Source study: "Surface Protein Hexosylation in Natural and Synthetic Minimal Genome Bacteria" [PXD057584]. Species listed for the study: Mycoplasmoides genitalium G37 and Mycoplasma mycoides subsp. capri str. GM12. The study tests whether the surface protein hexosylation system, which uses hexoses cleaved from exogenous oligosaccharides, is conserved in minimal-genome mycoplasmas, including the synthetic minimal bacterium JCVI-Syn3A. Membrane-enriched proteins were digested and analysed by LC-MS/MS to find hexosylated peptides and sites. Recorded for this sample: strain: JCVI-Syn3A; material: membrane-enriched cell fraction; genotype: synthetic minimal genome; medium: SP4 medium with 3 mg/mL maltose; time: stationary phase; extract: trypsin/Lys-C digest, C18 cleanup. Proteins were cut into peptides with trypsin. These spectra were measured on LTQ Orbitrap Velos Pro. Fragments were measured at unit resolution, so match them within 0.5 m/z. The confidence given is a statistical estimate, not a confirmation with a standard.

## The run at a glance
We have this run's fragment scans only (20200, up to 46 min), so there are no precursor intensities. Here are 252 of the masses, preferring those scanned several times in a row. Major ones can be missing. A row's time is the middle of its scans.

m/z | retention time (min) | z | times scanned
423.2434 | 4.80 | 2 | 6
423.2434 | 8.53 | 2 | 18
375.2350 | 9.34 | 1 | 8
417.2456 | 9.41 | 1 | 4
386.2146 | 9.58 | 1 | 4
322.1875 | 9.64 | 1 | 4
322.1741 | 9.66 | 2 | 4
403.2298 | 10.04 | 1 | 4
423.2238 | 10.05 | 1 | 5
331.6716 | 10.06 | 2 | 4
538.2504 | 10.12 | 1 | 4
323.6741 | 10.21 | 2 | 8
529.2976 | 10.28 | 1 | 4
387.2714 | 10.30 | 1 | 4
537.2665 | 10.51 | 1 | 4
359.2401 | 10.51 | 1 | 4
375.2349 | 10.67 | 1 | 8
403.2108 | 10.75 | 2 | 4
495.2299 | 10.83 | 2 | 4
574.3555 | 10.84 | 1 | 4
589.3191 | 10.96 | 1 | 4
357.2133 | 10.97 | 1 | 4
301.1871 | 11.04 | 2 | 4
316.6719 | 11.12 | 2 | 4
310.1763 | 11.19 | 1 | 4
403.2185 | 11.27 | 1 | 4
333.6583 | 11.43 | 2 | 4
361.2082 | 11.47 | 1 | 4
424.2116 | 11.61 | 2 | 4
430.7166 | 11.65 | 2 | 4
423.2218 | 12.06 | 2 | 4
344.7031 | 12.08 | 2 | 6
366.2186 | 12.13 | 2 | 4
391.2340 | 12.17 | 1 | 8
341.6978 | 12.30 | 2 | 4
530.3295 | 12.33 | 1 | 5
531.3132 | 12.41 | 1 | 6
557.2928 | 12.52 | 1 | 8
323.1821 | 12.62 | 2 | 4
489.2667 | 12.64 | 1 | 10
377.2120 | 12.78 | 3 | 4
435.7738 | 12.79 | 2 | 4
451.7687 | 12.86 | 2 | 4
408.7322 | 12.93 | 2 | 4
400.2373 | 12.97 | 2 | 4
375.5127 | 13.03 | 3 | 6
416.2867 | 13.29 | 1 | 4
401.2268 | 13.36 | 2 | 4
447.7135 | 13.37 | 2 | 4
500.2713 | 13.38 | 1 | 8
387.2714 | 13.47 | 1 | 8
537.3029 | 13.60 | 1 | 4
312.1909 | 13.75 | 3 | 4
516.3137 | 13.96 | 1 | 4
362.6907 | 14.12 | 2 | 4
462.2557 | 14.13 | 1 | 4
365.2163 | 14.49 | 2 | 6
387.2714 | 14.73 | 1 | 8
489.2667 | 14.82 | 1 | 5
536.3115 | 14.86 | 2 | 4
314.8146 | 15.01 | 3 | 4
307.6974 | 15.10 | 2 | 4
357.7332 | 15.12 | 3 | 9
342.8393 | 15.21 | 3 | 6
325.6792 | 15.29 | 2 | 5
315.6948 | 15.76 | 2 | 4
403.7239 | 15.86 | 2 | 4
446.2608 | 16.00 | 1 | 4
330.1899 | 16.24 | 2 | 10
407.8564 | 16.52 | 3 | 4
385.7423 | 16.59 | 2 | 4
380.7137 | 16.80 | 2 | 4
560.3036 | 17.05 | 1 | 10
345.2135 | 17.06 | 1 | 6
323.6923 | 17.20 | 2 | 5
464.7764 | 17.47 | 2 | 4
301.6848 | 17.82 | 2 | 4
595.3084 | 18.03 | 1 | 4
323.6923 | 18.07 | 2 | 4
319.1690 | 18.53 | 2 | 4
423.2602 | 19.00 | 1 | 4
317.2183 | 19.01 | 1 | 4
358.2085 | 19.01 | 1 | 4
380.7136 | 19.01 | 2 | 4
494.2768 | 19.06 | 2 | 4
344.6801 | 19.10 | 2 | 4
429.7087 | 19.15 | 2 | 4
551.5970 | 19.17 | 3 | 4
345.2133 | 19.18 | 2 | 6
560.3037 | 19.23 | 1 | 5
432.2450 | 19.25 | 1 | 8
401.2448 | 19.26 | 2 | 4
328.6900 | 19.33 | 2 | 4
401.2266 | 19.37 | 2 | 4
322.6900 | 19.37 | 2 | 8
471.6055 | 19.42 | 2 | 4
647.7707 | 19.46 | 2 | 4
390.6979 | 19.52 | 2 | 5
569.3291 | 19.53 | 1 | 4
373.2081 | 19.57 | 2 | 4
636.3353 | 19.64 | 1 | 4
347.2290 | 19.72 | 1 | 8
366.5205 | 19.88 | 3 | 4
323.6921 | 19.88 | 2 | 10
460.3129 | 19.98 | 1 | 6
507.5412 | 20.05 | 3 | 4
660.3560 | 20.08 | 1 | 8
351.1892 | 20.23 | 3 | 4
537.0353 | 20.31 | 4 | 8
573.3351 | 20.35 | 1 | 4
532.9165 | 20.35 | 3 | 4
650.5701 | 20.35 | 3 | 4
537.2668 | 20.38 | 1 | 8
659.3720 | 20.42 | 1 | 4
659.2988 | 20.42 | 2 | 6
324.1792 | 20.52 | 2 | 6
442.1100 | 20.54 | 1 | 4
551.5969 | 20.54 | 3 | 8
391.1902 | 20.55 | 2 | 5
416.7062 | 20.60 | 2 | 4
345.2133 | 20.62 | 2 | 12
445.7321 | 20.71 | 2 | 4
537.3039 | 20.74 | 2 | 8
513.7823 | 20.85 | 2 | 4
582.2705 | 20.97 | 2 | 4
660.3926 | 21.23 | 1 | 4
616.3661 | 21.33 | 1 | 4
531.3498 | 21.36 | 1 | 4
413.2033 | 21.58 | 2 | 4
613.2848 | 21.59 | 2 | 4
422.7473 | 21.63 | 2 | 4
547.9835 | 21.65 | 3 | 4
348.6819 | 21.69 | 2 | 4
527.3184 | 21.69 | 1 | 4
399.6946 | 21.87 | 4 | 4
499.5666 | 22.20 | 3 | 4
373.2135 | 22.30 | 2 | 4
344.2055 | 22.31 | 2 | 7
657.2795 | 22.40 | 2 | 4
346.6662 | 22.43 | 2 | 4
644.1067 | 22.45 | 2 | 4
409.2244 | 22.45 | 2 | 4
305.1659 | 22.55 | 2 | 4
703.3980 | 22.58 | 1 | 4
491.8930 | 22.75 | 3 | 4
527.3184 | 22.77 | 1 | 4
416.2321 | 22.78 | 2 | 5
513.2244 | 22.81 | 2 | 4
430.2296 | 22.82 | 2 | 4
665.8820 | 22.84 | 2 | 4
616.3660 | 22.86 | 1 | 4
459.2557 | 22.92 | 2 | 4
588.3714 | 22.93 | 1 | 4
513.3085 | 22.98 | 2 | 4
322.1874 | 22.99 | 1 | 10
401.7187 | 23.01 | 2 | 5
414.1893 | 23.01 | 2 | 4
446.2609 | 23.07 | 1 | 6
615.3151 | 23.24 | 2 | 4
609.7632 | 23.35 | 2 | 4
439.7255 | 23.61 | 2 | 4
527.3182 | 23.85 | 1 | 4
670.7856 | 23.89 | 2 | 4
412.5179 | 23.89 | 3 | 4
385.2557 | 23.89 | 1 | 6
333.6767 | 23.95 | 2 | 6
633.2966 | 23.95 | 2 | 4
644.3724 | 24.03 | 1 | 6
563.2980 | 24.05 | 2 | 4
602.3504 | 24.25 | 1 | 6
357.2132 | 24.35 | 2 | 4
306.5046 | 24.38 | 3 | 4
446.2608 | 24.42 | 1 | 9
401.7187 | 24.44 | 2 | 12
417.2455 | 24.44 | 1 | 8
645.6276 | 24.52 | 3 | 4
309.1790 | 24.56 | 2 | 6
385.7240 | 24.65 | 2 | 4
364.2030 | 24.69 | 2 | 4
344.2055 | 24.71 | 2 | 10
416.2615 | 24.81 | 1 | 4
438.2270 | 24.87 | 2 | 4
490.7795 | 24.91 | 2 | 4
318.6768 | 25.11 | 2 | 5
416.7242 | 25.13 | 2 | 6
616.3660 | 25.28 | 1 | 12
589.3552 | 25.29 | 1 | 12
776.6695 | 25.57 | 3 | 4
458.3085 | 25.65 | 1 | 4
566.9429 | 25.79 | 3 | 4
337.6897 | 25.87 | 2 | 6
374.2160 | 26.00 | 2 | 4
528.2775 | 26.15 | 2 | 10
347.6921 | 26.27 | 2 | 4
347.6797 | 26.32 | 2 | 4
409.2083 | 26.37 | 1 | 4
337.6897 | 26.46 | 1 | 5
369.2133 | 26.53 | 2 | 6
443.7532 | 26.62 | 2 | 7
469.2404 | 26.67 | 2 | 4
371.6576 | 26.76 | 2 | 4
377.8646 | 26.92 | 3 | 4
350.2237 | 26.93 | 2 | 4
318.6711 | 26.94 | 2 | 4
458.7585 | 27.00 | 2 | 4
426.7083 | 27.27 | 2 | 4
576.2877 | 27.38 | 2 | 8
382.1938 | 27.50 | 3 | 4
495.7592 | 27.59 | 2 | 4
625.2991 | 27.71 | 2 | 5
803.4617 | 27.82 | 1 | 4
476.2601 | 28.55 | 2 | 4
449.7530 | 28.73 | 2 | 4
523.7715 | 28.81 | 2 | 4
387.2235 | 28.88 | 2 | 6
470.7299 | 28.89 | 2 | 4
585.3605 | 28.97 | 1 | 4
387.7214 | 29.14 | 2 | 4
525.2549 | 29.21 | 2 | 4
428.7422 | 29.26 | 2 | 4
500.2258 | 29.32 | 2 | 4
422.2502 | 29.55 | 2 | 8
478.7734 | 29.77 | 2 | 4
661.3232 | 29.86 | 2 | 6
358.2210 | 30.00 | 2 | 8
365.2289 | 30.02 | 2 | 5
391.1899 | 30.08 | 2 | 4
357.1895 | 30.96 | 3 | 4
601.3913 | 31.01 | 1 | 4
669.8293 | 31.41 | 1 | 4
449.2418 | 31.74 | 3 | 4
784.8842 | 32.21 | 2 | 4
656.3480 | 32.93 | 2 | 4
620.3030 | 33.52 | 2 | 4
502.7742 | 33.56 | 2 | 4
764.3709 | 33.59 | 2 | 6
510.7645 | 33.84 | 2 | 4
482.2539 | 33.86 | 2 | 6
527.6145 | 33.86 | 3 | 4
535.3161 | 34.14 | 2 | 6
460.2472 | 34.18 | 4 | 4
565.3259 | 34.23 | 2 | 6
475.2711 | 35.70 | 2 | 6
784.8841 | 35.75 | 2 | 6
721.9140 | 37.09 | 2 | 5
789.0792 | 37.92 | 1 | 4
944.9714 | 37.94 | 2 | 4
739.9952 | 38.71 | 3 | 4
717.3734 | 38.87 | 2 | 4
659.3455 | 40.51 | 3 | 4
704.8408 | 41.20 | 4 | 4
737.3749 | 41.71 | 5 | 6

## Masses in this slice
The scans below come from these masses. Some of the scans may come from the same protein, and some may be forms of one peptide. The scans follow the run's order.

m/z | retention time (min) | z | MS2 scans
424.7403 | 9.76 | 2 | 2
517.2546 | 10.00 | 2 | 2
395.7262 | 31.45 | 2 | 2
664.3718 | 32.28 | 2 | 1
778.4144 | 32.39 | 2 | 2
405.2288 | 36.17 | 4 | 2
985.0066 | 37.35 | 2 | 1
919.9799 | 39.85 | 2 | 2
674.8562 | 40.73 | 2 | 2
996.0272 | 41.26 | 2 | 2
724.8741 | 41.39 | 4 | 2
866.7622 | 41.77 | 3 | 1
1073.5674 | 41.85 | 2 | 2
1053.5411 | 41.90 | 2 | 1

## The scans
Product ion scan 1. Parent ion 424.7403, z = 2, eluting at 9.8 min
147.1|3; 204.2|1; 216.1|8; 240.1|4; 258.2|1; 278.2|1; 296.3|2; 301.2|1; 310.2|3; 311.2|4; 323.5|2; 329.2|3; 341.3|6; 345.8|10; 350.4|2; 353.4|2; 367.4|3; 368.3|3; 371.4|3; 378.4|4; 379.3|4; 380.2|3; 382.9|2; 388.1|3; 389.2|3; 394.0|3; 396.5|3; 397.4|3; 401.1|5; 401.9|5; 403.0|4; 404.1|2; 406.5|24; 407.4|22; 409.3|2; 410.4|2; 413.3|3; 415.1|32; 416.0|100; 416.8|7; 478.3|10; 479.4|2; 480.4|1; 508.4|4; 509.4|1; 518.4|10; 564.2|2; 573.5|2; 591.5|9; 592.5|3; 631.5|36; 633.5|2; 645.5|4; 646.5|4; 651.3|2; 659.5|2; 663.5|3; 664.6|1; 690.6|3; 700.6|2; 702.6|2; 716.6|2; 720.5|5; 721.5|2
Peak labels: 147.1 is y1; 341.3 is y3; 478.3 is y4; 591.5 is y5; 690.6 is y6; 345.8 is y6 2+; 371.4 is b4; 508.4 is b5; 645.5 is b6; 416.0 is p-H2O 2+; 479.4 is y4 M+1; 509.4 is b5 M+1; 592.5 is y5 M+1
Candidates: {"GTVLHHGK": 0.99}
Protein: HAD hydrolase, IIB family protein (TS59_0086, A0AAE2EHU3, Mycoplasma mycoides)

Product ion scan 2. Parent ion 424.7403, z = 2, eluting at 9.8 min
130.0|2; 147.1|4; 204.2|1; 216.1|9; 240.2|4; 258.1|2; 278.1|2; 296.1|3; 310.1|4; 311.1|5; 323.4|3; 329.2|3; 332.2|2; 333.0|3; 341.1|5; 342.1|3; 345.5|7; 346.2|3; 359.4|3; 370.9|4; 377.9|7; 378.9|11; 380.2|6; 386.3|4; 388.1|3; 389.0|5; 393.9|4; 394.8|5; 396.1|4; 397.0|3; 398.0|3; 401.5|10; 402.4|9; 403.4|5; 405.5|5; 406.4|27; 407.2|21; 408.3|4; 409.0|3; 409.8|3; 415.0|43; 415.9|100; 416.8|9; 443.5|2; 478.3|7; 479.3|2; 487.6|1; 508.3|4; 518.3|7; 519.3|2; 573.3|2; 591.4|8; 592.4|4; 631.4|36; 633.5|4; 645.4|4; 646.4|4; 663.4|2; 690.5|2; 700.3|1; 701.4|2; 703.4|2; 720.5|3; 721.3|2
Same precursor as scan 1 and at about the same time. Recurring here: that scan's b5, b6, y1, y3, y4, y5 and y6.
Peak labels: 147.1 is y1; 204.2 is y2; 341.1 is y3; 478.3 is y4; 591.4 is y5; 690.5 is y6; 508.3 is b5; 645.4 is b6; 240.2 is b3-H2O; 415.9 is p-H2O 2+; 479.3 is y4 M+1; 592.4 is y5 M+1
Candidates: {"GTVLHHGK": 0.99}
Protein: HAD hydrolase, IIB family protein (TS59_0086, A0AAE2EHU3, Mycoplasma mycoides)

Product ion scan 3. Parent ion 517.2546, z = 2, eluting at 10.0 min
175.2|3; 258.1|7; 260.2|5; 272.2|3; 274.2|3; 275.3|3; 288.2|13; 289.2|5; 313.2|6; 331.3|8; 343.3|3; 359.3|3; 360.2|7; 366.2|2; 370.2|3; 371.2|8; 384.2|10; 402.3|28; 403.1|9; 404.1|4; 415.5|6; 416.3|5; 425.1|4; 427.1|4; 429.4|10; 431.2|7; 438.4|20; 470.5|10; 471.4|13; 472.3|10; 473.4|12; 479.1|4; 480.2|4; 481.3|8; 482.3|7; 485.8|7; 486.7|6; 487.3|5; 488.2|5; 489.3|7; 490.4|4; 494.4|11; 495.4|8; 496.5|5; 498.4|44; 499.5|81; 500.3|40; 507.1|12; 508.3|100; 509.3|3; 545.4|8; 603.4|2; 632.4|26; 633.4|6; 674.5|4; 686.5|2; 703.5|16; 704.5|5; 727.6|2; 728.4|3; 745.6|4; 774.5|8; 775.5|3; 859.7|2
Peak labels: 175.2 is y1; 360.2 is y3; 431.2 is y4; 545.4 is y5; 632.4 is y6; 703.5 is y7; 774.5 is y8; 438.4 is y9 2+; 260.2 is b3; 331.3 is b4; 402.3 is b5; 489.3 is b6; 603.4 is b7; 674.5 is b8; 745.6 is b9; 272.2 is y2-NH3; 429.4 is y9-H2O 2+; 313.2 is b4-H2O; 384.2 is b5-H2O; 471.4 is b6-H2O; 728.4 is b9-NH3; 508.3 is p-H2O 2+; 403.1 is b5 M+1; 633.4 is y6 M+1; 704.5 is y7 M+1; 775.5 is y8 M+1
Candidates: {"SATAASNAANR": 0.99}
Protein: ABC transporter family protein (TS59_0482, A0AAE2JT51, Mycoplasma mycoides)

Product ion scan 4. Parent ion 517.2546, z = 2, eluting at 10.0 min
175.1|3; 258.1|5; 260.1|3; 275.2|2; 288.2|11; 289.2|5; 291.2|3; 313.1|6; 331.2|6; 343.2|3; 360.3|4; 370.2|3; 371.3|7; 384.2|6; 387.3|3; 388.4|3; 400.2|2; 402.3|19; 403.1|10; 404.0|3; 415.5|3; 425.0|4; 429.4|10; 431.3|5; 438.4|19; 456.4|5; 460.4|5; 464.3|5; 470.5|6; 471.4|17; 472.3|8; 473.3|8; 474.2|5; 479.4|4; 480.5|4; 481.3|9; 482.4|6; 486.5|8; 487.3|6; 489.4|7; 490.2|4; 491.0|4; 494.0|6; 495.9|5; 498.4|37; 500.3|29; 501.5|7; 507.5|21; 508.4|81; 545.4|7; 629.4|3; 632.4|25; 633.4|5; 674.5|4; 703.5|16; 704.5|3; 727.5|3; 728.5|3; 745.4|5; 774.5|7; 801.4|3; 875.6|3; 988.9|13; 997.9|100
The same precursor as scan 3 and at about the same time. Shared peaks include that scan's b9, y3, y4, y5, y6, y7, y8 and y9 2+.
Peak labels: 360.3 is y3; 431.3 is y4; 545.4 is y5; 632.4 is y6; 703.5 is y7; 774.5 is y8; 875.6 is y9; 438.4 is y9 2+; 260.1 is b3; 331.2 is b4; 402.3 is b5; 489.4 is b6; 674.5 is b8; 745.4 is b9; 429.4 is y9-H2O 2+; 384.2 is b5-H2O; 471.4 is b6-H2O; 727.5 is b9-H2O; 728.5 is b9-NH3; 508.4 is p-H2O 2+; 633.4 is y6 M+1; 704.5 is y7 M+1
Candidates: {"SATAASNAANR": 0.99}
Protein: ABC transporter family protein (TS59_0482, A0AAE2JT51, Mycoplasma mycoides)

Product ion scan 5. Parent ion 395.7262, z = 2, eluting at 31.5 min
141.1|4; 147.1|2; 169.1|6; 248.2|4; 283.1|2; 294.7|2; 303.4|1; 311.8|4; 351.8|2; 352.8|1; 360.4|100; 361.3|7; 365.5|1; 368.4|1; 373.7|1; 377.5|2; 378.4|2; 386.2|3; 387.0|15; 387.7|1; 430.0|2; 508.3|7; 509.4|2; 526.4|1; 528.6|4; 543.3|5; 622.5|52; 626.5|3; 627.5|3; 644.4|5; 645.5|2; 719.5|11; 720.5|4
Peak labels: 147.1 is y1; 248.2 is y2; 508.3 is y4; 622.5 is y5; 311.8 is y5 2+; 719.5 is y6; 360.4 is y6 2+; 169.1 is b2; 283.1 is b3; 543.3 is b5; 644.4 is b6; 626.5 is b6-H2O; 627.5 is b6-NH3; 141.1 is a2; 387.0 is p-H2O 2+; 509.4 is y4 M+1; 645.5 is b6 M+1; 720.5 is y6 M+1
Candidates: {"APNFLTK": 0.99}
Protein: Transcription termination/antitermination protein NusA (nusA, A0AAE2EJ23, Mycoplasma mycoides)

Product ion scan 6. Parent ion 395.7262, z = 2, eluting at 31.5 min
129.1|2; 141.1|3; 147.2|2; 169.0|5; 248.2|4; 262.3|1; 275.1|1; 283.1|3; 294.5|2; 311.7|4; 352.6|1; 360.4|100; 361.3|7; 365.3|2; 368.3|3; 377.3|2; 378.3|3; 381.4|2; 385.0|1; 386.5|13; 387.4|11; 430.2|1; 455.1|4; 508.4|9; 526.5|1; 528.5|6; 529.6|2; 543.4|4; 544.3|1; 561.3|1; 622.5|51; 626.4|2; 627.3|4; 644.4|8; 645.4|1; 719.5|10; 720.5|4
The same precursor as scan 5 and at about the same time. Recurring here: scan 5's b6, y1, y2, y4, y5, y5 2+, y6 and y6 2+.
Peak labels: 147.2 is y1; 248.2 is y2; 361.3 is y3; 508.4 is y4; 622.5 is y5; 311.7 is y5 2+; 719.5 is y6; 360.4 is y6 2+; 169.0 is b2; 283.1 is b3; 543.4 is b5; 644.4 is b6; 627.3 is b6-NH3; 141.1 is a2; 386.5 is p-H2O 2+; 544.3 is b5 M+1; 645.4 is b6 M+1; 720.5 is y6 M+1
Candidates: {"APNFLTK": 0.99}
Protein: Transcription termination/antitermination protein NusA (nusA, A0AAE2EJ23, Mycoplasma mycoides)

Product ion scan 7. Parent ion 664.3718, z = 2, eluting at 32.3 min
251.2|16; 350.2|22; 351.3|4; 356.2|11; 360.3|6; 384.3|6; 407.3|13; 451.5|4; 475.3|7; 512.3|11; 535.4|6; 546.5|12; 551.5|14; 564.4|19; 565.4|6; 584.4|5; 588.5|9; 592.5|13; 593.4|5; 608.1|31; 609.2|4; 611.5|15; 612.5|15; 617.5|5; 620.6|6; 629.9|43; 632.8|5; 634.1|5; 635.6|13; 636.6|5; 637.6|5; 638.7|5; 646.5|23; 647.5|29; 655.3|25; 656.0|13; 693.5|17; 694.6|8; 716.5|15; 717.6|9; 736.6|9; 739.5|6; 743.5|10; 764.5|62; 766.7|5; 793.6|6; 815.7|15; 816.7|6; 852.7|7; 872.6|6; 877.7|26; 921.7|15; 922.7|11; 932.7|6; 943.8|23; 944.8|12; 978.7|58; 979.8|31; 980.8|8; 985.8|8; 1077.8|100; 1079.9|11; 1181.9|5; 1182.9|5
Peak labels: 407.3 is y3; 535.4 is y4; 592.5 is y5; 693.5 is y6; 764.5 is y7; 877.7 is y8; 978.7 is y9; 1077.8 is y10; 608.1 is y11 2+; 251.2 is b2; 350.2 is b3; 451.5 is b4; 564.4 is b5; 635.6 is b6; 736.6 is b7; 793.6 is b8; 921.7 is b9; 1181.9 is b11; 546.5 is b5-H2O; 617.5 is b6-H2O; 655.3 is p-H2O 2+; 351.3 is b3 M+1; 565.4 is b5 M+1; 593.4 is y5 M+1; 636.6 is b6 M+1; 694.6 is y6 M+1; 922.7 is b9 M+1; 979.8 is y9 M+1
Candidates: {"IHVTIATGQPYK": 0.99}
Protein: HAD hydrolase, IIB family protein (TS59_0086, A0AAE2EHU3, Mycoplasma mycoides)

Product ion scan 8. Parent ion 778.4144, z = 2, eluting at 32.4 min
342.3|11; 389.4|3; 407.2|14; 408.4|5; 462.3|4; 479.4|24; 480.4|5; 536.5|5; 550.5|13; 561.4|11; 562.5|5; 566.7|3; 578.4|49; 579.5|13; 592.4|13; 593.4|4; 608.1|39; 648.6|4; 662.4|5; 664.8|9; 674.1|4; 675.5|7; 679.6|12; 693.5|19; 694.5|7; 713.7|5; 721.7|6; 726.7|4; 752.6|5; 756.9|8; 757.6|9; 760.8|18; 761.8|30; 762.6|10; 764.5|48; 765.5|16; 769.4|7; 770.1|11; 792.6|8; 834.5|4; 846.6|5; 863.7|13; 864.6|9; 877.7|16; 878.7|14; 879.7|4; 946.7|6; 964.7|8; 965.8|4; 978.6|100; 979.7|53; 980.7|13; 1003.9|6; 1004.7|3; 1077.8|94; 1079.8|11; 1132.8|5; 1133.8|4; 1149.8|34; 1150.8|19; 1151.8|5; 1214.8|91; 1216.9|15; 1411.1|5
Relative to scan 7, the neutral mass is about 228.09 Da heavier. Recurring here: that scan's y3, y5, y6, y7, y8, y9, y10 and y11 2+. Moved by the same mass: scan 7's b2 to 479.4 (b4 here), b3 to 578.4 (b5 here), b4 to 679.6 (b6 here), b5 to 792.6 (b7 here), b6 to 863.7 (b8 here).
Peak labels: 407.2 is y3; 592.4 is y5; 693.5 is y6; 764.5 is y7; 877.7 is y8; 978.6 is y9; 1077.8 is y10; 1214.8 is y11; 608.1 is y11 2+; 664.8 is y12 2+; 721.7 is y13 2+; 342.3 is b3; 479.4 is b4; 578.4 is b5; 679.6 is b6; 792.6 is b7; 863.7 is b8; 964.7 is b9; 1149.8 is b11; 389.4 is y3-H2O; 675.5 is y6-H2O; 462.3 is b4-NH3; 561.4 is b5-NH3; 662.4 is b6-NH3; 846.6 is b8-NH3; 946.7 is b9-H2O; 1132.8 is b11-NH3; 550.5 is a5; 408.4 is y3 M+1; 480.4 is b4 M+1; 579.5 is b5 M+1; 593.4 is y5 M+1; 694.5 is y6 M+1; 765.5 is y7 M+1; 864.6 is b8 M+1; 965.8 is b9 M+1; 979.7 is y9 M+1; 1133.8 is b11-NH3 M+1; 1150.8 is b11 M+1
Candidates: {"NNIHVTIATGQPYK": 0.99}
Protein: HAD hydrolase, IIB family protein (TS59_0086, A0AAE2EHU3, Mycoplasma mycoides)

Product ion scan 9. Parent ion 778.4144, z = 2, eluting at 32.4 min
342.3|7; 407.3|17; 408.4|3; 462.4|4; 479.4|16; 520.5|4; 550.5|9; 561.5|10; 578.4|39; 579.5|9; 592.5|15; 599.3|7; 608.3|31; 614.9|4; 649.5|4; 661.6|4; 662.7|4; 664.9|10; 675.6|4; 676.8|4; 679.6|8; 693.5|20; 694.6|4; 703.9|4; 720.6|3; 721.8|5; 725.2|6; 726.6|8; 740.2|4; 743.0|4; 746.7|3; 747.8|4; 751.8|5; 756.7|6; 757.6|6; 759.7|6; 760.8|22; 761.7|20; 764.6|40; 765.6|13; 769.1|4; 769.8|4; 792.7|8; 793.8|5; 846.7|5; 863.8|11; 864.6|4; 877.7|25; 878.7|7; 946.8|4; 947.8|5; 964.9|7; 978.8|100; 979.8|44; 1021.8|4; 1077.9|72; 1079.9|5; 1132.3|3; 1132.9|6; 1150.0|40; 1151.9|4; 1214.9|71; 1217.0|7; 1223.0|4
Same precursor as scan 8 and at about the same time. Shared peaks include scan 8's y5, y6, y7, y8, y9, y10, y11 and y11 2+.
Peak labels: 407.3 is y3; 592.5 is y5; 693.5 is y6; 764.6 is y7; 877.7 is y8; 978.8 is y9; 1077.9 is y10; 1214.9 is y11; 608.3 is y11 2+; 342.3 is b3; 479.4 is b4; 578.4 is b5; 679.6 is b6; 792.7 is b7; 863.8 is b8; 964.9 is b9; 1021.8 is b10; 1150.0 is b11; 675.6 is y6-H2O; 746.7 is y7-H2O; 462.4 is b4-NH3; 561.5 is b5-NH3; 661.6 is b6-H2O; 846.7 is b8-NH3; 946.8 is b9-H2O; 947.8 is b9-NH3; 550.5 is a5; 408.4 is y3 M+1; 579.5 is b5 M+1; 694.6 is y6 M+1; 765.6 is y7 M+1; 793.8 is b7 M+1; 864.6 is b8 M+1; 878.7 is y8 M+1; 979.8 is y9 M+1
Candidates: {"NNIHVTIATGQPYK": 0.99}
Protein: HAD hydrolase, IIB family protein (TS59_0086, A0AAE2EHU3, Mycoplasma mycoides)

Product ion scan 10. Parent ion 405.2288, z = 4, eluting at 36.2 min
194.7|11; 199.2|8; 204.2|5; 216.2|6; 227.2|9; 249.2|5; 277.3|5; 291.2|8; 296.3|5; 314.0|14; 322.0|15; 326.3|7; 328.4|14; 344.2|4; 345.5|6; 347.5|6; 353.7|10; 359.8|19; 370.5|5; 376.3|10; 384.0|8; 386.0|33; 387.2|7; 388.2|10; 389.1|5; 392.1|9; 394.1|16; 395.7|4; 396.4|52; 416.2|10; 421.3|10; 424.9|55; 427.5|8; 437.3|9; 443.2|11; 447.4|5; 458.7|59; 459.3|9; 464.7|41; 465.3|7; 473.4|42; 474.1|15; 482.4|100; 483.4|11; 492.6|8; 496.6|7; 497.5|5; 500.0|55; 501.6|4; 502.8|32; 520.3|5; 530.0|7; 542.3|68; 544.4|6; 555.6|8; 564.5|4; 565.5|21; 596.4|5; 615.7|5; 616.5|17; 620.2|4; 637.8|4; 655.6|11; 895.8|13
Peak labels: 204.2 is y2; 296.3 is y5 2+; 396.4 is y7 2+; 424.9 is y8 2+; 482.4 is y9 2+; 322.0 is y9 3+; 359.8 is y10 3+; 596.4 is y11 2+; 502.8 is y14 3+; 227.2 is b2; 326.3 is b3; 542.3 is b5; 655.6 is b6; 328.4 is b6 2+; 386.0 is b7 2+; 199.2 is a2; 464.7 is b9 2+ or y13 3+
Candidates: {"LIVTDLDGTVLHHGK": 0.95}
Protein: HAD hydrolase, IIB family protein (TS59_0086, A0AAE2EHU3, Mycoplasma mycoides)

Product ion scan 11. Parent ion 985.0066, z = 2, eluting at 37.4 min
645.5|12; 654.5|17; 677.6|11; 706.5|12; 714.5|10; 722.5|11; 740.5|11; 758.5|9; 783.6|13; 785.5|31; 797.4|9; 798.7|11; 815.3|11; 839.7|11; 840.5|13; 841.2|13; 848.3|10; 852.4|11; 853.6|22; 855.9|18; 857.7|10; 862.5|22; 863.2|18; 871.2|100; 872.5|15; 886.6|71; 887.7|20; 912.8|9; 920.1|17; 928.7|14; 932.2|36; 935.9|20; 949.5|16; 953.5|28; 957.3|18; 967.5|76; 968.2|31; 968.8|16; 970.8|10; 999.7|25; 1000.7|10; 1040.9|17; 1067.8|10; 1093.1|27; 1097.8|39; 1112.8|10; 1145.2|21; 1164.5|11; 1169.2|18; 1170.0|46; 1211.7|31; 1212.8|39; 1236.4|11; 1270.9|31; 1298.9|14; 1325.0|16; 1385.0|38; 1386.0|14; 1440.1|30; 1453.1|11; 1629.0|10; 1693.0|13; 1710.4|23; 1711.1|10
Peak labels: 654.5 is y5; 785.5 is y6; 886.6 is y7; 999.7 is y8; 1112.8 is y9; 1170.0 is y10; 1270.9 is y11; 1385.0 is y12; 871.2 is y15 2+; 928.7 is y16 2+; 857.7 is b8; 970.8 is b9; 783.6 is b7-NH3; 840.5 is b8-NH3; 1693.0 is b15-NH3; 887.7 is y7 M+1; 1000.7 is y8 M+1; 1386.0 is y12 M+1
Candidates: {"IDINENTGLITMHQELK": 0.99}
Protein: Transcription termination/antitermination protein NusA (nusA, A0AAE2EJ23, Mycoplasma mycoides)

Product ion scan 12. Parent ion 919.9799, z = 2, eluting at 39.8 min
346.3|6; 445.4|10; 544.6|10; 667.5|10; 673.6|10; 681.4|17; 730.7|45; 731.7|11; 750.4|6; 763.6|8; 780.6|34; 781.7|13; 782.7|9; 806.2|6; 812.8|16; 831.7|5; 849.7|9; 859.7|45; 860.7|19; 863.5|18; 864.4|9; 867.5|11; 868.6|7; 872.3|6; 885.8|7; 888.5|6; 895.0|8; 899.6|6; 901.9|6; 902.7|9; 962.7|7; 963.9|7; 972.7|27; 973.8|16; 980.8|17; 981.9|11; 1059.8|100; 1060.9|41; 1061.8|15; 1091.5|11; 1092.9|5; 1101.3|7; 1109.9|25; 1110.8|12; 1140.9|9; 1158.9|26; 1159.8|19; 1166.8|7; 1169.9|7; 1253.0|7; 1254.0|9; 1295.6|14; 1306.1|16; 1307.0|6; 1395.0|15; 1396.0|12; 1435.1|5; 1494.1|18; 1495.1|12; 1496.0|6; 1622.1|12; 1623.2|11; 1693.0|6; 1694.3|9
Peak labels: 346.3 is y3; 445.4 is y4; 544.6 is y5; 673.6 is y6; 730.7 is y7; 859.7 is y8; 972.7 is y9; 1059.8 is y10; 1158.9 is y11; 1306.1 is y12; 681.4 is b5; 780.6 is b6; 867.5 is b7; 980.8 is b8; 1109.9 is b9; 1166.8 is b10; 1295.6 is b11; 1395.0 is b12; 1494.1 is b13; 1622.1 is b14; 1693.0 is b15; 1140.9 is y11-H2O; 763.6 is b6-NH3; 849.7 is b7-H2O; 962.7 is b8-H2O; 963.9 is b8-NH3; 1092.9 is b9-NH3; 731.7 is y7 M+1; 781.7 is b6 M+1; 860.7 is y8 M+1; 868.6 is b7 M+1; 973.8 is y9 M+1; 981.9 is b8 M+1; 1060.9 is y10 M+1; 1110.8 is b9 M+1; 1159.8 is y11 M+1; 1307.0 is y12 M+1; 1396.0 is b12 M+1; 1495.1 is b13 M+1; 1623.2 is b14 M+1
Candidates: {"IYEQFVSLEGEVVQAK": 0.99}
Protein: Transcription termination/antitermination protein NusA (nusA, A0AAE2EJ23, Mycoplasma mycoides)

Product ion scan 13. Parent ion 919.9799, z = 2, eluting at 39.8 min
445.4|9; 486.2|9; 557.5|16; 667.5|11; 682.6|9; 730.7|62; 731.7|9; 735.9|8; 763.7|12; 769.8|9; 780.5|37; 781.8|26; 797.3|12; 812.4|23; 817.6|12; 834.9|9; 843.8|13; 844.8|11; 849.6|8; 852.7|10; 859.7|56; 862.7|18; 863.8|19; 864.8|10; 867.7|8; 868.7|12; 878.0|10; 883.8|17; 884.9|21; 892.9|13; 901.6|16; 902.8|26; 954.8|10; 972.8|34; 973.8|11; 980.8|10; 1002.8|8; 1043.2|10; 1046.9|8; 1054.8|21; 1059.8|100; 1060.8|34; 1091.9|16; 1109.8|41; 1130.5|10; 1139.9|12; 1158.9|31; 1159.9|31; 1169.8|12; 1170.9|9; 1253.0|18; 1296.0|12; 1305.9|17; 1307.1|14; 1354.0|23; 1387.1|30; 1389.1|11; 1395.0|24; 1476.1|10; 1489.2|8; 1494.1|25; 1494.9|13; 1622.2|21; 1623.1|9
The same precursor as scan 12 and at about the same time. The peaks in common include that scan's b14, y4, y7, y8, y9, y10, y11 and y12.
Peak labels: 445.4 is y4; 730.7 is y7; 859.7 is y8; 972.8 is y9; 1059.8 is y10; 1158.9 is y11; 1305.9 is y12; 863.8 is y15 2+; 780.5 is b6; 867.7 is b7; 980.8 is b8; 1109.8 is b9; 1296.0 is b11; 1395.0 is b12; 1494.1 is b13; 1622.2 is b14; 954.8 is y9-H2O; 849.6 is b7-H2O; 731.7 is y7 M+1; 973.8 is y9 M+1; 1060.8 is y10 M+1; 1307.1 is y12 M+1; 1494.9 is b13 M+1; 1623.1 is b14 M+1
Candidates: {"IYEQFVSLEGEVVQAK": 0.99}
Protein: Transcription termination/antitermination protein NusA (nusA, A0AAE2EJ23, Mycoplasma mycoides)

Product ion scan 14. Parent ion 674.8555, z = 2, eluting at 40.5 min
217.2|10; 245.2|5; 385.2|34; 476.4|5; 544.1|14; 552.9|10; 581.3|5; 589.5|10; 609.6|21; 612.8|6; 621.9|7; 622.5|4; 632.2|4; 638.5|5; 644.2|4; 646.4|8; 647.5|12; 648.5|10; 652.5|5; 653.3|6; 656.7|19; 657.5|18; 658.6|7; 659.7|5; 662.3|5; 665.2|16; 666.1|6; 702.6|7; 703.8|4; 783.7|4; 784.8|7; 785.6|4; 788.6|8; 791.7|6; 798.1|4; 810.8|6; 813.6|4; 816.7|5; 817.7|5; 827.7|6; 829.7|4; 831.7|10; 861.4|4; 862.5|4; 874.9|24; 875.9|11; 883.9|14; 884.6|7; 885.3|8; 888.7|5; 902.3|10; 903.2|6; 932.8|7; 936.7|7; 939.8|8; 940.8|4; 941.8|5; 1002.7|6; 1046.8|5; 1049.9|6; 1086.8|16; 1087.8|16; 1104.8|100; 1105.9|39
Peak labels: 476.4 is y4; 589.5 is y5; 702.6 is y6; 831.7 is y7; 932.8 is y8; 1104.8 is y10; 552.9 is y10 2+; 609.6 is y11 2+; 647.5 is b6; 1002.7 is b9; 813.6 is y7-H2O; 1086.8 is y10-H2O; 1087.8 is y10-NH3; 544.1 is y10-H2O 2+; 217.2 is a2; 703.8 is y6 M+1; 1105.9 is y10 M+1
Candidates: {"MLN[+0.9840]GTELLESIK": 0.98}
Protein: Transcription termination/antitermination protein NusA (nusA, A0AAE2EJ23, Mycoplasma mycoides)

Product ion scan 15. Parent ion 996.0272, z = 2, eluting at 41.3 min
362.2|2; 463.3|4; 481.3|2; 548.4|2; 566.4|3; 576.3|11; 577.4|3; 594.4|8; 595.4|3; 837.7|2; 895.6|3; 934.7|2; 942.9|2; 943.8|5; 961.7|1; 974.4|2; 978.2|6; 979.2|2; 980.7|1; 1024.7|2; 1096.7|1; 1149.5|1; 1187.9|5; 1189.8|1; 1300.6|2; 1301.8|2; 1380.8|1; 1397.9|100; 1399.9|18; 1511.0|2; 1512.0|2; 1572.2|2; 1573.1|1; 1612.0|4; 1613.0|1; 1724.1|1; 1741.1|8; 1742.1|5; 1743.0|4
Peak labels: 895.6 is y8; 1187.9 is y10; 1300.6 is y11; 1397.9 is y12; 1511.0 is y13; 1612.0 is y14; 1741.1 is y15; 481.3 is b4; 594.4 is b5; 1096.7 is b9; 1572.2 is b13; 362.2 is b3-H2O; 463.3 is b4-H2O; 576.3 is b5-H2O; 566.4 is a5; 577.4 is b5-H2O M+1; 595.4 is b5 M+1; 1301.8 is y11 M+1; 1512.0 is y13 M+1; 1573.1 is b13 M+1; 1613.0 is y14 M+1; 1742.1 is y15 M+1
Candidates: {"HIETIPIYEFTNITATK": 0.99}
Protein: HAD hydrolase, IIB family protein (TS59_0086, A0AAE2EHU3, Mycoplasma mycoides)

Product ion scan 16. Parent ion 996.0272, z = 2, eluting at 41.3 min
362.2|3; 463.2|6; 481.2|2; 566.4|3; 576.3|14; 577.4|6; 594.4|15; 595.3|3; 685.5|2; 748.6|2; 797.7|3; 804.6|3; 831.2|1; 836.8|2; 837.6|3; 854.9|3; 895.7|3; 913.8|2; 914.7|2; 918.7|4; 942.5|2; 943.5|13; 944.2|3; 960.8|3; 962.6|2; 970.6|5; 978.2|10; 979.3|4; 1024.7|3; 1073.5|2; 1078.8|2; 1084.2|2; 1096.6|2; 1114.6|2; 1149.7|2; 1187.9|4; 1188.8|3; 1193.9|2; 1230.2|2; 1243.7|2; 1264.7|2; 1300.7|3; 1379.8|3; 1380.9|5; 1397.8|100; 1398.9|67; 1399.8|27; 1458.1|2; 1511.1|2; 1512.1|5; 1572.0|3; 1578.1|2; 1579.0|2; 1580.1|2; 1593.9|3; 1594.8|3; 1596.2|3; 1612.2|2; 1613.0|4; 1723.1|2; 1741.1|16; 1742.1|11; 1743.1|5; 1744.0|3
Same precursor as scan 15 and at about the same time. Shared peaks include scan 15's b9, b13, y8, y10, y11, y12, y13 and y15.
Peak labels: 748.6 is y7; 895.7 is y8; 1024.7 is y9; 1187.9 is y10; 1300.7 is y11; 1397.8 is y12; 1511.1 is y13; 1741.1 is y15; 481.2 is b4; 594.4 is b5; 804.6 is b7; 1096.6 is b9; 1243.7 is b10; 1572.0 is b13; 1379.8 is y12-H2O; 1380.9 is y12-NH3; 1593.9 is y14-H2O; 1723.1 is y15-H2O; 362.2 is b3-H2O; 463.2 is b4-H2O; 576.3 is b5-H2O; 566.4 is a5; 577.4 is b5-H2O M+1; 595.3 is b5 M+1; 1188.8 is y10 M+1; 1398.9 is y12 M+1; 1742.1 is y15 M+1
Candidates: {"HIETIPIYEFTNITATK": 0.99}
Protein: HAD hydrolase, IIB family protein (TS59_0086, A0AAE2EHU3, Mycoplasma mycoides)

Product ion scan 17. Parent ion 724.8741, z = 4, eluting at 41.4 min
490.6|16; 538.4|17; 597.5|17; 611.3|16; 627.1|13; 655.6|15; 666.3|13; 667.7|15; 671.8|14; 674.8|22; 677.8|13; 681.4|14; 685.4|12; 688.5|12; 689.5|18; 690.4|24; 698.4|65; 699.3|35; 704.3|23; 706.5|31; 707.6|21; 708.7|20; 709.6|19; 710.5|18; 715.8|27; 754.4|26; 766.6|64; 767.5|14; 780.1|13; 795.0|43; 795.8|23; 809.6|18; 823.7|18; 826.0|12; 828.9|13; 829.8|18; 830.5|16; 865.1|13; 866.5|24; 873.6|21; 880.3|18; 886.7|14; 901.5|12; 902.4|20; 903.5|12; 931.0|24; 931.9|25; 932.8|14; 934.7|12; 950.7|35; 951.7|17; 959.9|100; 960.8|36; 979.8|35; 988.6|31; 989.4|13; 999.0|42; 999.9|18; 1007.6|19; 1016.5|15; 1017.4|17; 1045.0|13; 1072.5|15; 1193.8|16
Peak labels: 538.4 is y4; 754.4 is y6; 901.5 is y7; 766.6 is y12 2+; 873.6 is y14 2+; 931.0 is y15 2+; 959.9 is y16 2+; 866.5 is b7; 979.8 is b8; 490.6 is b8 2+; 627.1 is b11 2+; 999.0 is b17 2+; 828.9 is b14 2+ or y21 3+
Candidates: {"[+57.0215]-LKNPDIQIGDTIYKPIEFSEEFSR": 0.45, "LKNPD[+57.0215]IQIGDTIYKPIEFSEEFSR": 0.10, "LK[+57.0215]NPDIQIGDTIYKPIEFSEEFSR": 0.05, "LKNPDIQIGD[+57.0215]TIYKPIEFSEEFSR": 0.05}
Protein: Transcription termination/antitermination protein NusA (nusA, A0AAE2EJ23, Mycoplasma mycoides), if the peptide is right

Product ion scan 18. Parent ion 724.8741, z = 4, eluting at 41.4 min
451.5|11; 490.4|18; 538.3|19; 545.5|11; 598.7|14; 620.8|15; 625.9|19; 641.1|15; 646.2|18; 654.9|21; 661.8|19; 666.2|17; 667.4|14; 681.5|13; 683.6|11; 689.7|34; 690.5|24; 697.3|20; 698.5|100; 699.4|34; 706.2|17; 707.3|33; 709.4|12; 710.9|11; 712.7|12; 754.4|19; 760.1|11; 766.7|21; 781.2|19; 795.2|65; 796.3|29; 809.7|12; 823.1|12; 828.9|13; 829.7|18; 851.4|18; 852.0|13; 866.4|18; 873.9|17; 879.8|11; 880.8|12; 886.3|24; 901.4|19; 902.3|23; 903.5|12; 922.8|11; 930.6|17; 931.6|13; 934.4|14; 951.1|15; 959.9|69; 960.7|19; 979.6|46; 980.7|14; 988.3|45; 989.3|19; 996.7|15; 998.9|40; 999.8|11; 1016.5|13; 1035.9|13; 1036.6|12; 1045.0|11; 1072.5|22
Peak labels: 538.3 is y4; 754.4 is y6; 901.4 is y7; 795.2 is y12 2+; 851.4 is y13 2+; 959.9 is y15 2+; 988.3 is y16 2+; 681.5 is b6; 979.6 is b9; 490.4 is b9 2+; 654.9 is b12 2+; 828.9 is b14 2+; 998.9 is b17 2+; 980.7 is b9 M+1
Candidates: {"LKNPDIQIGDTIYK[+57.0215]PIEFSEEFSR": 0.35, "[+57.0215]-LKNPDIQIGDTIYKPIEFSEEFSR": 0.15, "LKNPDIQIGD[+57.0215]TIYKPIEFSEEFSR": 0.10}
Protein: Transcription termination/antitermination protein NusA (nusA, A0AAE2EJ23, Mycoplasma mycoides), if the peptide is right

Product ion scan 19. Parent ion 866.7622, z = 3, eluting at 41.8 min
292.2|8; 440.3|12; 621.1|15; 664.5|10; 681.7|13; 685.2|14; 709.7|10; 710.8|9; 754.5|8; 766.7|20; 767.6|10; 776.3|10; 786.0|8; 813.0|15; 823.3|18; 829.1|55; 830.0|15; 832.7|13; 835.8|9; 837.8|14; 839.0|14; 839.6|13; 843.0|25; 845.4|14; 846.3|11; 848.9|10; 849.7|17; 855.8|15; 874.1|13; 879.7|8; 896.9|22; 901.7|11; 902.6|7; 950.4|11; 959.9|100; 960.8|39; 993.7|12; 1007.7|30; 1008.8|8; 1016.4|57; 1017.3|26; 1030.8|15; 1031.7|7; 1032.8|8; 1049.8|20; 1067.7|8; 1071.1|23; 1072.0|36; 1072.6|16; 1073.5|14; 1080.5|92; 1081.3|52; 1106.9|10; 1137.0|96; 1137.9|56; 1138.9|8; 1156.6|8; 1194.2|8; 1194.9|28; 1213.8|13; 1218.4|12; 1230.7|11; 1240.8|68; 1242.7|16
Peak labels: 754.5 is y6; 1240.8 is y10; 685.2 is y11 2+; 766.7 is y12 2+; 959.9 is y16 2+; 1016.4 is y17 2+; 1080.5 is y18 2+; 1137.0 is y19 2+; 1194.2 is y20 2+; 1242.7 is y21 2+; 829.1 is y21 3+; 440.3 is b4; 1067.7 is b10; 1230.7 is b11; 849.7 is b15 2+; 621.1 is y15 3+ or y10 2+
Candidates: {"NPDIQIGDTIYKPIEFSEEFSR": 0.99}
Protein: Transcription termination/antitermination protein NusA (nusA, A0AAE2EJ23, Mycoplasma mycoides)

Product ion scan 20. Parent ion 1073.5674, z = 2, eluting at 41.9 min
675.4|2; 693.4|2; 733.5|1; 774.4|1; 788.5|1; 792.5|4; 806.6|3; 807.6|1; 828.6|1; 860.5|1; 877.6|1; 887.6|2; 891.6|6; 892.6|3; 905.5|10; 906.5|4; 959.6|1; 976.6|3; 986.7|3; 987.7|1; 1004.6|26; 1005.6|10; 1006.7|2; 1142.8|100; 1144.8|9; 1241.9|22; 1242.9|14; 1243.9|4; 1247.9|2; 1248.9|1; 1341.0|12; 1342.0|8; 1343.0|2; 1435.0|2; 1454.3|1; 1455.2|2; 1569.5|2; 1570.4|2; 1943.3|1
Peak labels: 1142.8 is y11; 1241.9 is y12; 1341.0 is y13; 693.4 is b6; 806.6 is b7; 905.5 is b8; 1004.6 is b9; 675.4 is b6-H2O; 788.5 is b7-H2O; 986.7 is b9-H2O; 976.6 is a9; 807.6 is b7 M+1; 906.5 is b8 M+1; 987.7 is b9-H2O M+1; 1005.6 is b9 M+1; 1242.9 is y12 M+1; 1342.0 is y13 M+1
Candidates: {"IGDEYDIVVPDTQLSLAIGK": 0.90}
Protein: Transcription termination/antitermination protein NusA (nusA, A0AAE2EJ23, Mycoplasma mycoides)

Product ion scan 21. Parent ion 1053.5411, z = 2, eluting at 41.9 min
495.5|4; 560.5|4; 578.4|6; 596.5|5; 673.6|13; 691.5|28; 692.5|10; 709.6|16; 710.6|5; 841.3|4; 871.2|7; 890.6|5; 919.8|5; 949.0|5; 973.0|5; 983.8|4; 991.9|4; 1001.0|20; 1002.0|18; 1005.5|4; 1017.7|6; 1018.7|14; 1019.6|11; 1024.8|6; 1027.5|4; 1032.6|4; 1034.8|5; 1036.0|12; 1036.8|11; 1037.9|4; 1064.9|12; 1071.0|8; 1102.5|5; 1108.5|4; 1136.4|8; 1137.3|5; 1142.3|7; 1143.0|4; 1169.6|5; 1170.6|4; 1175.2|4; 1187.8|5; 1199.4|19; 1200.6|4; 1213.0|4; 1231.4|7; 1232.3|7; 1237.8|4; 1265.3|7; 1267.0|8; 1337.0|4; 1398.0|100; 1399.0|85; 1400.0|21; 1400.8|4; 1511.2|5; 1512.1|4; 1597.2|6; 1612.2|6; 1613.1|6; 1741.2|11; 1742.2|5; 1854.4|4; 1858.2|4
Relative to scan 15, the neutral mass is about 115.03 Da heavier. Recurring here: scan 15's y10, y12, y13, y14 and y15. Shifted by that mass: that scan's b4 to 596.5 (b5 here), b5 to 709.6 (b6 here).
Peak labels: 1024.8 is y9; 1187.8 is y10; 1398.0 is y12; 1511.2 is y13; 1612.2 is y14; 1741.2 is y15; 871.2 is y15 2+; 495.5 is b4; 596.5 is b5; 709.6 is b6; 919.8 is b8; 578.4 is b5-H2O; 691.5 is b6-H2O; 1064.9 is b9-H2O; 710.6 is b6 M+1; 1399.0 is y12 M+1; 1512.1 is y13 M+1; 1613.1 is y14 M+1; 1742.2 is y15 M+1
Candidates: {"N[+0.9840]HIETIPIYEFTNITATK": 0.75}
Protein: HAD hydrolase, IIB family protein (TS59_0086, A0AAE2EHU3, Mycoplasma mycoides), if the peptide is right

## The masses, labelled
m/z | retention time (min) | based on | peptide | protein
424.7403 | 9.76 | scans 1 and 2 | GTVLHHGK | HAD hydrolase, IIB family protein (A0AAE2EHU3)
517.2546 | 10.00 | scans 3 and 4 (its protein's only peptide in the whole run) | SATAASNAANR | ABC transporter family protein (A0AAE2JT51) (rests on one peptide)
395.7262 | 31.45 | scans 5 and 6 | APNFLTK | nusA
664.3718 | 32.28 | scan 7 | IHVTIATGQPYK | HAD hydrolase, IIB family protein (A0AAE2EHU3)
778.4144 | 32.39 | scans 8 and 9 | NNIHVTIATGQPYK | HAD hydrolase, IIB family protein (A0AAE2EHU3)
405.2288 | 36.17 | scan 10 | LIVTDLDGTVLHHGK | HAD hydrolase, IIB family protein (A0AAE2EHU3)
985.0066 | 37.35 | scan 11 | IDINENTGLITMHQELK | nusA
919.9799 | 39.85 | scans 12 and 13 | IYEQFVSLEGEVVQAK | nusA
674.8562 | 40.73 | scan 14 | MLN[+0.9840]GTELLESIK | nusA
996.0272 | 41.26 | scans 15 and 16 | HIETIPIYEFTNITATK | HAD hydrolase, IIB family protein (A0AAE2EHU3)
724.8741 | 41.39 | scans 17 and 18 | [+57.0215]-LKNPDIQIGDTIYKPIEFSEEFSR (only a guess) | nusA, if the peptide is right
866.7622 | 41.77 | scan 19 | NPDIQIGDTIYKPIEFSEEFSR | nusA
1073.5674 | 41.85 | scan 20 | IGDEYDIVVPDTQLSLAIGK | nusA
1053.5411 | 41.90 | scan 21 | N[+0.9840]HIETIPIYEFTNITATK (uncertain) | HAD hydrolase, IIB family protein (A0AAE2EHU3), if the peptide is right

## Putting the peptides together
- Scans 1, 2, 7, 8, 9, 10, 15 and 16: 5 peptides of HAD hydrolase, IIB family protein (TS59_0086, A0AAE2EHU3, Mycoplasma mycoides). These scans cover residues 7-21, 37-50 and 190-206 of its 279 residues. Scan 21 may belong here too.
- Scans 5, 6, 11, 12, 13, 14, 19 and 20: 6 peptides of Transcription termination/antitermination protein NusA (nusA, A0AAE2EJ23, Mycoplasma mycoides). These scans cover residues 1-12, 49-65, 88-109, 131-146, 206-212 and 304-323 of its 584 residues. Scans 17 and 18 may belong here too.